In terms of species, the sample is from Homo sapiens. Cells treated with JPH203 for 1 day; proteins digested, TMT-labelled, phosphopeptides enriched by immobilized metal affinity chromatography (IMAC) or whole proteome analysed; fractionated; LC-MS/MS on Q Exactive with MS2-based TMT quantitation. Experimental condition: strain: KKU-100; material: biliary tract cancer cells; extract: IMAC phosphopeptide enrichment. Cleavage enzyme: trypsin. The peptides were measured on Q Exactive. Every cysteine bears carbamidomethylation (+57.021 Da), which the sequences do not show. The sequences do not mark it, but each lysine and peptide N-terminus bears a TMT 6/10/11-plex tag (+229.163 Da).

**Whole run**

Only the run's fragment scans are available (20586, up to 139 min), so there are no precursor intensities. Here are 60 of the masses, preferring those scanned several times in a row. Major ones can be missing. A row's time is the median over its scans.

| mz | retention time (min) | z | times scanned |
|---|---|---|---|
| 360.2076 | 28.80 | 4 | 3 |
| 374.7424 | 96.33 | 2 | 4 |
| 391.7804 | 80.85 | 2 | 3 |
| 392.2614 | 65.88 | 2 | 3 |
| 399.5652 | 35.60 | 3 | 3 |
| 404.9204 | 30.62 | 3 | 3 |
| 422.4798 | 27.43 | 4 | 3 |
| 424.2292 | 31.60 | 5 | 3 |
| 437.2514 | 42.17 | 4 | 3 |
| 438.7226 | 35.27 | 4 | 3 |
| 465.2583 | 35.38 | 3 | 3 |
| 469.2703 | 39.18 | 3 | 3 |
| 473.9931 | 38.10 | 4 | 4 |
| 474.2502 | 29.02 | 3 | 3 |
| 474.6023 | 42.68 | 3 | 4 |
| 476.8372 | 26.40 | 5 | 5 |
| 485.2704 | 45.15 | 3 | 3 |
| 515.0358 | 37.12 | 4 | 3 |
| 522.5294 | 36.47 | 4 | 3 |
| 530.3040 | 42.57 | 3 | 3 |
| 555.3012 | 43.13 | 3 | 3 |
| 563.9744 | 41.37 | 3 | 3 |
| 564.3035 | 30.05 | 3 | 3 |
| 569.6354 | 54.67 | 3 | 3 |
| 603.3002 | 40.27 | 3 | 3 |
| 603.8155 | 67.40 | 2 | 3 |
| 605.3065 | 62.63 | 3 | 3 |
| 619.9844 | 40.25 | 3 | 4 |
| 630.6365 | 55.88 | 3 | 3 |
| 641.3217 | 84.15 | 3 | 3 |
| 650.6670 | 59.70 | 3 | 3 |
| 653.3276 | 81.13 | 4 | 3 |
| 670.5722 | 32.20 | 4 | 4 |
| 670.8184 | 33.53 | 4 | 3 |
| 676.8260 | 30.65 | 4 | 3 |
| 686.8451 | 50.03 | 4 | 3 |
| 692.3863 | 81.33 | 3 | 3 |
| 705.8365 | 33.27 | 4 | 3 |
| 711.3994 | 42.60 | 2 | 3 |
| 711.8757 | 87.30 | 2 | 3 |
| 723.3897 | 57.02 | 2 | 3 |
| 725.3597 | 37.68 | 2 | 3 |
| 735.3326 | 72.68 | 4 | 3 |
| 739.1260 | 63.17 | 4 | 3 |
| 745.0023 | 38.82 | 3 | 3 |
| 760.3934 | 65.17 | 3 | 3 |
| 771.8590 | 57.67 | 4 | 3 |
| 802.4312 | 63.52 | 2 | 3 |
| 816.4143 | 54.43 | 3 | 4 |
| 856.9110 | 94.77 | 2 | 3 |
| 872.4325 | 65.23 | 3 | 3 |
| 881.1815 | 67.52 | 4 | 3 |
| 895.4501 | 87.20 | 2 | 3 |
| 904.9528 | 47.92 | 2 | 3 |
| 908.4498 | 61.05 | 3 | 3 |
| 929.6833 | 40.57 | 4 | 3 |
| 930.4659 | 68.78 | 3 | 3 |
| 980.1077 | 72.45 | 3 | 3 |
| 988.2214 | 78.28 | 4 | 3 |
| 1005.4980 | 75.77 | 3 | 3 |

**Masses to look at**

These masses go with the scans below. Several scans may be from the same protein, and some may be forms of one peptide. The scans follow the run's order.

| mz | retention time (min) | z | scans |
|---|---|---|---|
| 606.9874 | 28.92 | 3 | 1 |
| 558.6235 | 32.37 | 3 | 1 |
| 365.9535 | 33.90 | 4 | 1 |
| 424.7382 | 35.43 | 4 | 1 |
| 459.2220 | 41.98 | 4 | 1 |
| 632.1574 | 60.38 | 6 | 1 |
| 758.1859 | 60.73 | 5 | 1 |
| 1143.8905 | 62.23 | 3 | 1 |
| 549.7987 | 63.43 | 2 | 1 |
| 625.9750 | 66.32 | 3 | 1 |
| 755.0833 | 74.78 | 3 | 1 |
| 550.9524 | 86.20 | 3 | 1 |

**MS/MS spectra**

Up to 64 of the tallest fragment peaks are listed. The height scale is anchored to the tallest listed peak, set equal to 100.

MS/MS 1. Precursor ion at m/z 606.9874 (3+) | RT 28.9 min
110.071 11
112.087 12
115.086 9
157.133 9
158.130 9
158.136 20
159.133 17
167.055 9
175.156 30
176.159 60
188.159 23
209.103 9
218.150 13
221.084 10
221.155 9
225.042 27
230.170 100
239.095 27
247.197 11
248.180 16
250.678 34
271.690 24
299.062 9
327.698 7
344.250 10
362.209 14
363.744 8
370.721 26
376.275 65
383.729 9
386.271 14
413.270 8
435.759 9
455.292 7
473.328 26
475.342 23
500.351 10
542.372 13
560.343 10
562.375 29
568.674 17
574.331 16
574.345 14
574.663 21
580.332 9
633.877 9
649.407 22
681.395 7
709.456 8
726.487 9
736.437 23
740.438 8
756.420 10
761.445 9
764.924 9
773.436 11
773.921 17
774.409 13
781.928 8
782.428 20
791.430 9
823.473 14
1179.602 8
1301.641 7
Best candidate: RRES(+79.97)ASSSSSVK - 0.90
Fragment matches: 112.09 [imm. R-NH3], 230.17 [intact tag], 271.69 [b2++], 327.70 [b3-NH3++], 370.72 [b4-H3PO4++], 376.28 [y1+], 386.27 [b1+], 475.34 [y2+], 542.37 [b2+], 562.38 [y3+], 574.33 [parent-H3PO4+++], 574.66 [parent-H3PO4+++ 13C], 649.41 [y4+], 736.44 [y5+], 740.44 [b4-H3PO4+], 823.47 [y6+], 1179.60 [y10-H3PO4+]

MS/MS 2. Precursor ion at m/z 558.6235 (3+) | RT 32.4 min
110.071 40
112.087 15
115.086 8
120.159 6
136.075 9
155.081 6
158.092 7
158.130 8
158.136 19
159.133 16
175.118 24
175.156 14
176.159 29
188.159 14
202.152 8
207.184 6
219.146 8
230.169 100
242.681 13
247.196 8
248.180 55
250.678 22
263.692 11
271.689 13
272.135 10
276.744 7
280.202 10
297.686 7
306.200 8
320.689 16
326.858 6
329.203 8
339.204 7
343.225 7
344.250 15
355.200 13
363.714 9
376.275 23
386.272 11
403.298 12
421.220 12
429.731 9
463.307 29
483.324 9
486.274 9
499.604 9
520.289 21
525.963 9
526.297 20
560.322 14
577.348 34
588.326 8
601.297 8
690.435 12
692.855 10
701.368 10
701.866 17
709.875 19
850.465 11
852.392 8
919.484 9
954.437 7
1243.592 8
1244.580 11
Best candidate: RRDS(+79.97)CLNSK - 0.99
Fragment matches: 112.09 [imm. R-NH3], 230.17 [intact tag], 271.69 [b2++], 320.69 [b3-NH3++], 329.20 [b3++], 363.71 [b4-H3PO4++], 376.28 [y1+], 386.27 [b1+], 463.31 [y2+], 525.96 [parent-H3PO4+++], 560.32 [y3-NH3+], 577.35 [y3+], 690.44 [y4+], 850.47 [y5+], 919.48 [y6-H3PO4+]

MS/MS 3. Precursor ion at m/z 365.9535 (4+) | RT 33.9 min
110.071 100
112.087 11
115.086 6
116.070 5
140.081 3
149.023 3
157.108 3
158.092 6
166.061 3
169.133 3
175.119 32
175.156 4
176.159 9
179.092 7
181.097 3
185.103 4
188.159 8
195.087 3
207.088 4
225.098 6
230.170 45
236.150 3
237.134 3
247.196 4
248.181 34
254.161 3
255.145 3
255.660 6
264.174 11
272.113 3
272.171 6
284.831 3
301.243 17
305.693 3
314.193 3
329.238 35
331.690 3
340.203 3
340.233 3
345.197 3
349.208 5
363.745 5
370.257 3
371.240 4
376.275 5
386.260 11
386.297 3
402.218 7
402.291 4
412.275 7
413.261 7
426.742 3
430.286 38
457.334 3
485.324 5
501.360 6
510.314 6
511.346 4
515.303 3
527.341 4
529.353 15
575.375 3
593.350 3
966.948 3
Best candidate: VTVHST(+79.97)PVRR - 0.85; or VTVHS(+79.97)TPVRR - 0.10
These differ only in where the modification sits.
Fragment matches for the first candidate: 110.07 [imm. H], 112.09 [imm. R-NH3], 157.11 [y1-H2O+], 158.09 [y1-NH3+], 175.12 [y1+], 207.09 [internal-HS-H2O], 225.10 [internal-HS], 230.17 [intact tag], 237.13 [internal-VH], 255.66 [y4-NH3++], 264.17 [y4++], 301.24 [a1+], 305.69 [y5-H3PO4++], 314.19 [y2-NH3+], 329.24 [b1+], 349.21 [y6-H3PO4++], 402.29 [a2+], 412.28 [b2-H2O+], 413.26 [y3-NH3+], 430.29 [b2+], 501.36 [a3+], 510.31 [y4-NH3+], 511.35 [b3-H2O+], 527.34 [y4+], 529.35 [b3+]

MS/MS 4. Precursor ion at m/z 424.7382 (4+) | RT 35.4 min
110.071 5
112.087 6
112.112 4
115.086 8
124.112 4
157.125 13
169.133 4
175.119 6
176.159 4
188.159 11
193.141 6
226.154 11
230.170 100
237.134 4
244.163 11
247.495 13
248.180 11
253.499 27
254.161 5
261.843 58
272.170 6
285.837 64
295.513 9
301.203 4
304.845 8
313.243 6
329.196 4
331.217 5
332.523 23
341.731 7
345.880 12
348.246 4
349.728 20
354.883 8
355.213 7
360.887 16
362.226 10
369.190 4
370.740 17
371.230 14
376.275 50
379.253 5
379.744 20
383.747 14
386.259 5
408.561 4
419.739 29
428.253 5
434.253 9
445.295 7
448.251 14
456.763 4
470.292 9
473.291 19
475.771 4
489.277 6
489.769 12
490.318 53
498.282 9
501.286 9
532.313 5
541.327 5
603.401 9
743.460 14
Best candidate: TRPRN(+0.98)GT(+79.97)LNK - 0.90
Fragment matches: 112.09 [imm. R-NH3], 230.17 [intact tag], 244.16 [b2++], 247.50 [b4+++], 285.84 [b5+++], 304.85 [b6+++], 331.22 [b1+], 362.23 [b4-NH3++], 370.74 [b4++], 376.28 [y1+], 419.74 [b5-NH3++], 428.25 [b5++], 448.25 [b6-NH3++], 456.76 [b6++], 470.29 [b2-NH3+], 473.29 [y2-NH3+], 490.32 [y2+], 498.28 [b7-H3PO4++], 603.40 [y3+], 743.46 [y5-H3PO4+]

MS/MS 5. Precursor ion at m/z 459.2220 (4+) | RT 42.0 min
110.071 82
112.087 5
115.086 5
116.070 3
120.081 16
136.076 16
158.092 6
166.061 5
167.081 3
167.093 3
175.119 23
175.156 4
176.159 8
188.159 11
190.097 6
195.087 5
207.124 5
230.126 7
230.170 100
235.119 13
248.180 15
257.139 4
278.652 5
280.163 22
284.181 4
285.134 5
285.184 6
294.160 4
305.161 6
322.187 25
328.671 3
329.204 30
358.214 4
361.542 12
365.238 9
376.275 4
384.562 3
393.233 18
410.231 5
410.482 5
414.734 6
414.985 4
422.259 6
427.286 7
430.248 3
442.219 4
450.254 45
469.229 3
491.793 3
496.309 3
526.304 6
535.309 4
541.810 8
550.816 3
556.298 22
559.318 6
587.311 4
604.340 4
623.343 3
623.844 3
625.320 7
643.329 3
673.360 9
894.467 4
Best candidate: YGHS(+79.97)KS(+79.97)PHFR - 0.99
Fragment matches: 110.07 [imm. H], 112.09 [imm. R-NH3], 120.08 [imm. F], 136.08 [imm. Y], 158.09 [y1-NH3+], 167.09 [internal-GH-CO], 175.12 [y1+], 195.09 [internal-GH], 207.12 [internal-PH-CO], 230.13 [y3++], 230.17 [intact tag], 235.12 [internal-PH], 257.14 [internal-HF-CO], 278.65 [y4++], 285.13 [internal-HF], 294.16 [b3++], 305.16 [y2-NH3+], 322.19 [y2+], 328.67 [b4-H3PO4++], 365.24 [a1+], 393.23 [b1+], 422.26 [a2+], 442.22 [y3-NH3+], 450.25 [b2+], 491.79 [y6-H3PO4++], 556.30 [y4+], 559.32 [a3+], 587.31 [b3+], 625.32 [y5-H3PO4+]

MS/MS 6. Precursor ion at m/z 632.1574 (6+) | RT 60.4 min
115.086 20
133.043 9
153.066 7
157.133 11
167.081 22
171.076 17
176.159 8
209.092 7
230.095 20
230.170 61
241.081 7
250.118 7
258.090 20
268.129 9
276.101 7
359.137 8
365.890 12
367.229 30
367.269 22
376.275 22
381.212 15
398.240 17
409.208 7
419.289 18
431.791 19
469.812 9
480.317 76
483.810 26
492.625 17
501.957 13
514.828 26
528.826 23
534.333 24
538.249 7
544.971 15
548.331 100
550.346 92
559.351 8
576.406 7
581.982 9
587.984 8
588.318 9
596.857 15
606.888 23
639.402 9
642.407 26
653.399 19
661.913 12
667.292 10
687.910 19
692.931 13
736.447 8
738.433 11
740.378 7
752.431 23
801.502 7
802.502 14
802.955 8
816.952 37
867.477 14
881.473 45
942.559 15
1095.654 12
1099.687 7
Best candidate: HIKEEPLS(+79.97)EEEPCTSTAIAS(+79.97)PEKK isolated at M+1 - 0.95
Fragment matches: 133.04 [imm. C(cam)], 230.10 [internal-PC-CO], 230.17 [intact tag], 258.09 [internal-PC], 359.14 [internal-PCT], 365.89 [b5+++], 367.23 [b1+], 367.27 [y2++], 376.28 [y1+], 398.24 [b6+++], 419.29 [b3++], 431.79 [y3++], 480.32 [b2+], 483.81 [b4++], 514.83 [y5-H3PO4++], 548.33 [b5++], 550.35 [y6-H3PO4++], 596.86 [b6++], 606.89 [y7-H3PO4++], 642.41 [y8-H3PO4++], 653.40 [b7++], 687.91 [b8-H3PO4++], 692.93 [y9-H3PO4++], 736.45 [y10-H3PO4++], 752.43 [b9-H3PO4++], 816.95 [b10-H3PO4++], 881.47 [b11-H3PO4++], 1095.65 [b5+], 1099.69 [y6-H3PO4+]

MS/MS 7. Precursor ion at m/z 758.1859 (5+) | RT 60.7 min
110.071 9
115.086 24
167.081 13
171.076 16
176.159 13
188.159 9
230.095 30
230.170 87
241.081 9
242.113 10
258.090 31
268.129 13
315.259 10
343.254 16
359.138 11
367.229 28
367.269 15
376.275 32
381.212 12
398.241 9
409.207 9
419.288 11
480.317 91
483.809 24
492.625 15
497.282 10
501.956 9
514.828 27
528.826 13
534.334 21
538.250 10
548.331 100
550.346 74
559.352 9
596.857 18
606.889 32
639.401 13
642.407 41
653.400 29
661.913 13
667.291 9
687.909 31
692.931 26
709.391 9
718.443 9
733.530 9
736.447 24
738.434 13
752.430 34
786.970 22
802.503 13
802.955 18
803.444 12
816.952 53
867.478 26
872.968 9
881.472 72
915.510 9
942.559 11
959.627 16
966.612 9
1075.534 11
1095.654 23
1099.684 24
Best candidate: HIKEEPLS(+79.97)EEEPCTSTAIAS(+79.97)PEKK - 0.99
Fragment matches: 110.07 [imm. H], 230.10 [internal-PC-CO], 230.17 [intact tag], 258.09 [internal-PC], 359.14 [internal-PCT], 367.23 [b1+], 367.27 [y2++], 376.28 [y1+], 398.24 [b6+++], 419.29 [b3++], 480.32 [b2+], 483.81 [b4++], 514.83 [y5-H3PO4++], 548.33 [b5++], 550.35 [y6-H3PO4++], 596.86 [b6++], 606.89 [y7-H3PO4++], 642.41 [y8-H3PO4++], 653.40 [b7++], 687.91 [b8-H3PO4++], 692.93 [y9-H3PO4++], 733.53 [y2+], 736.45 [y10-H3PO4++], 752.43 [b9-H3PO4++], 786.97 [y11-H3PO4++], 816.95 [b10-H3PO4++], 881.47 [b11-H3PO4++], 915.51 [y13-H3PO4++], 959.63 [y4+], 966.61 [b4+], 1095.65 [b5+], 1099.68 [y6-H3PO4+]

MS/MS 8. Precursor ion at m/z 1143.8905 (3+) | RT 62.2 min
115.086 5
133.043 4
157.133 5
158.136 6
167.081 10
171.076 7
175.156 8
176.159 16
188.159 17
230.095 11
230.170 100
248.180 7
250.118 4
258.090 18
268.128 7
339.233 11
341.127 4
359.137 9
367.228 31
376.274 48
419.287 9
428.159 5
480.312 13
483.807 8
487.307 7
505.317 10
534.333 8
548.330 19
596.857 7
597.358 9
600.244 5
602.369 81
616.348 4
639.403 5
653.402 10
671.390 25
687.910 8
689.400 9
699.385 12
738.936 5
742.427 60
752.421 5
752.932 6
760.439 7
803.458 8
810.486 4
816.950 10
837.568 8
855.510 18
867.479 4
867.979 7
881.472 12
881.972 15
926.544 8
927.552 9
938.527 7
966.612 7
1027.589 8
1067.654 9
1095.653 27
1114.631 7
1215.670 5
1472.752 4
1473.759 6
Compared with scan 7, this peptide measures about 357.24 Da lighter. Recurring here: scan 7's b3++, b4+, b4++, b5+, b5++, b6++, b7++ and y1+. Shifted by that mass: that scan's y4+ to 602.37 (y3+ here).
Best candidate: HIKEEPLS(+79.97)EEEPCTSTAIAS(+79.97)PEK - 0.99
Fragment matches: 133.04 [imm. C(cam)], 230.10 [internal-PC-CO], 230.17 [intact tag], 258.09 [internal-PC], 339.23 [a1+], 341.13 [internal-PCT-H2O], 359.14 [internal-PCT], 367.23 [b1+], 376.27 [y1+], 419.29 [b3++], 480.31 [b2+], 483.81 [b4++], 487.31 [y2-H2O+], 505.32 [y2+], 548.33 [b5++], 596.86 [b6++], 597.36 [b6++ 13C], 602.37 [y3+], 616.35 [internal-KEE], 653.40 [b7++], 671.39 [y4-H3PO4+], 687.91 [b8-H3PO4++], 742.43 [y5-H3PO4+], 816.95 [b10-H3PO4++], 837.57 [b3+], 855.51 [y6-H3PO4+], 881.47 [b11-H3PO4++], 881.97 [b11-H3PO4++ 13C], 926.54 [y7-H3PO4+], 927.55 [y7-H3PO4+ 13C], 966.61 [b4+], 1027.59 [y8-H3PO4+], 1067.65 [a5+], 1095.65 [b5+], 1114.63 [y9-H3PO4+], 1215.67 [y10-H3PO4+], 1472.75 [y12-H3PO4+], 1473.76 [y12-H3PO4+ 13C]

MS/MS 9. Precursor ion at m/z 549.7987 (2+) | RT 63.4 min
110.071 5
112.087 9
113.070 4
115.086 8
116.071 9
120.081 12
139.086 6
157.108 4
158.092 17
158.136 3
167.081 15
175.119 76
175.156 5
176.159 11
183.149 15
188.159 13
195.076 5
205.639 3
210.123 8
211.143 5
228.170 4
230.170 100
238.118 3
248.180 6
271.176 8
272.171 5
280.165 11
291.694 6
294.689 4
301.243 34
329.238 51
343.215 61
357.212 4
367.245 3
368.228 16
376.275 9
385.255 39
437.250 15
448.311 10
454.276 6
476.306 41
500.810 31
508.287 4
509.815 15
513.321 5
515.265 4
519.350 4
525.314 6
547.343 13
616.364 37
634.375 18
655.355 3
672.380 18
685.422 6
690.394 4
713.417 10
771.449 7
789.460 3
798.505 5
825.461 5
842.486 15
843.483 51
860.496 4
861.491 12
Best candidate: VFAS(+79.97)PLR - 0.99
Fragment matches: 112.09 [imm. R-NH3], 120.08 [imm. F], 157.11 [y1-H2O+], 158.09 [y1-NH3+], 175.12 [y1+], 183.15 [internal-PL-CO], 211.14 [internal-PL], 230.17 [intact tag], 271.18 [y2-NH3+], 301.24 [a1+], 329.24 [b1+], 367.25 [y3-H2O+], 368.23 [y3-NH3+], 385.26 [y3+], 448.31 [a2+], 454.28 [y4-H3PO4+], 476.31 [b2+], 500.81 [parent-H3PO4++], 519.35 [a3+], 525.31 [y5-H3PO4+], 547.34 [b3+], 616.36 [b4-H3PO4+], 672.38 [y6-H3PO4+], 713.42 [b5-H3PO4+]

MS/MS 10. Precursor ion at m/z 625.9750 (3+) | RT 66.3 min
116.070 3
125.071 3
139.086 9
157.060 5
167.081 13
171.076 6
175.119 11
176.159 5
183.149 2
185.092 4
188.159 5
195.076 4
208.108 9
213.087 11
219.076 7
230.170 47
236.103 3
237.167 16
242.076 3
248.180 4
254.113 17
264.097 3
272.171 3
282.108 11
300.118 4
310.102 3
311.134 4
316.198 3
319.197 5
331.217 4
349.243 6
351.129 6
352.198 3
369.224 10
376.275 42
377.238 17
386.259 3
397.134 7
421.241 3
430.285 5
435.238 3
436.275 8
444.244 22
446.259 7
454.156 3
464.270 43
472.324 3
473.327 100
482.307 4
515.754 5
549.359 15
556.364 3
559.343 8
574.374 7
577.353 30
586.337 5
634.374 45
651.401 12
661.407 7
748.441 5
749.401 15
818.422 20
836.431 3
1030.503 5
Best candidate: FSIGDS(+79.97)PDSSTPK - 0.99
Fragment matches: 185.09 [internal-PD-CO], 213.09 [internal-PD], 230.17 [intact tag], 237.17 [y2++], 282.11 [internal-PDS-H2O], 300.12 [internal-PDS], 349.24 [a1+], 376.28 [y1+], 377.24 [b1+], 436.28 [a2+], 446.26 [b2-H2O+], 464.27 [b2+], 473.33 [y2+], 549.36 [a3+], 556.36 [y3-H2O+], 559.34 [b3-H2O+], 574.37 [y3+], 577.35 [b3+], 634.37 [b4+], 661.41 [y4+], 748.44 [y5+], 749.40 [b5+], 818.42 [b6-H3PO4+], 1030.50 [b8-H3PO4+]

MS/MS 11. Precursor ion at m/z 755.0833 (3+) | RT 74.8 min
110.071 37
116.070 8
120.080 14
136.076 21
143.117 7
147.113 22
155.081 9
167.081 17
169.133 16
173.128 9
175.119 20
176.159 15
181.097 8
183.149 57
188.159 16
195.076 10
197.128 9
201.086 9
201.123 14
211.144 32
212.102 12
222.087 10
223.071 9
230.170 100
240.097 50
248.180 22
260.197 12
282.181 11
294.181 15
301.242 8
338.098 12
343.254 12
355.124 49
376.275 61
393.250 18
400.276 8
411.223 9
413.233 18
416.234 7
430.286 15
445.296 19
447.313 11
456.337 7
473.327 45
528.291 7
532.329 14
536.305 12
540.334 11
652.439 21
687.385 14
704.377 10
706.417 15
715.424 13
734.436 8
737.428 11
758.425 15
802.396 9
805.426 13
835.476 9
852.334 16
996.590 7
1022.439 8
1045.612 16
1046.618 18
Best candidate: LLLS(+79.97)VLPQHVAM(+15.99)EMK - 0.30; or LLLS(+79.97)VLPQHVAMEM(+15.99)K - 0.15; or EGLSLFGILNRCHCK isolated at M+1 - 0.10; or other - 0.45
Fragment matches for the first candidate: 110.07 [imm. H], 230.17 [intact tag], 343.25 [b1+], 376.28 [y1+], 456.34 [b2+], 805.43 [b12-H2O++], 835.48 [b5+], 1045.61 [b7+], 1046.62 [b7+ 13C]

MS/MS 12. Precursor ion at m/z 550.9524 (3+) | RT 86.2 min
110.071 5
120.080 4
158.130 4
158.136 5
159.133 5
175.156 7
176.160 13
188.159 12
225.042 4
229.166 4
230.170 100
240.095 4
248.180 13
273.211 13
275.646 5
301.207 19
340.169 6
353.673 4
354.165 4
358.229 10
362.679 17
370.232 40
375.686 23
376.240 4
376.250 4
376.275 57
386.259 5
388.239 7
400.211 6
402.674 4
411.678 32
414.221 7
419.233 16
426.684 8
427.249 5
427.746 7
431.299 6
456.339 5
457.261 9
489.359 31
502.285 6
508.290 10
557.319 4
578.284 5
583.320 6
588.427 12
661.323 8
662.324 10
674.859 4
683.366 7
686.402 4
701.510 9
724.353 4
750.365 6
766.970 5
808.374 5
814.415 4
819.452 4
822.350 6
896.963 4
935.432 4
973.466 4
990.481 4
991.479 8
Best candidate: unknown

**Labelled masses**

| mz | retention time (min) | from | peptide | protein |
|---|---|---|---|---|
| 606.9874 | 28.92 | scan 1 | RRES(+79.97)ASSSSSVK | DMAP1 |
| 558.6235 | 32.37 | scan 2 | RRDS(+79.97)CLNSK | GTSE1 |
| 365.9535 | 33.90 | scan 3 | VTVHST(+79.97)PVRR (site uncertain) | GTSE1 |
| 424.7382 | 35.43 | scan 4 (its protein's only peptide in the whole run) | TRPRN(+0.98)GT(+79.97)LNK | ILK (rests on one peptide) |
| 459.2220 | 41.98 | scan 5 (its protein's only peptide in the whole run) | YGHS(+79.97)KS(+79.97)PHFR | RBM23 (rests on one peptide) |
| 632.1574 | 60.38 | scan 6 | HIKEEPLS(+79.97)EEEPCTSTAIAS(+79.97)PEKK isolated at M+1 | NOP58 |
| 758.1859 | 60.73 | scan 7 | HIKEEPLS(+79.97)EEEPCTSTAIAS(+79.97)PEKK | NOP58 |
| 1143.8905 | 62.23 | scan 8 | HIKEEPLS(+79.97)EEEPCTSTAIAS(+79.97)PEK | NOP58 |
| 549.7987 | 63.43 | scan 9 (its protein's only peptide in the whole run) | VFAS(+79.97)PLR | ZNF580 (rests on one peptide) |
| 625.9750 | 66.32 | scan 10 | FSIGDS(+79.97)PDSSTPK | GTSE1 |
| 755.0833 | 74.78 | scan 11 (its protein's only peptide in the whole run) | LLLS(+79.97)VLPQHVAM(+15.99)EMK (only a guess) | ADCY6, if the peptide is right (rests on one peptide) |
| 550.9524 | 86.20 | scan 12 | not assigned | - |

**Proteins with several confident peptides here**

- Scans 2, 3 and 10: 3 peptides of G2 and S phase-expressed protein 1 (GTSE1, Q9NYZ3). These scans cover residues 451-459, 475-487 and 503-512 of its 739 residues.
- Scans 6, 7 and 8: 2 peptides of Nucleolar protein 58 (NOP58, Q9Y2X3). These scans cover residues 495-518 of its 529 residues.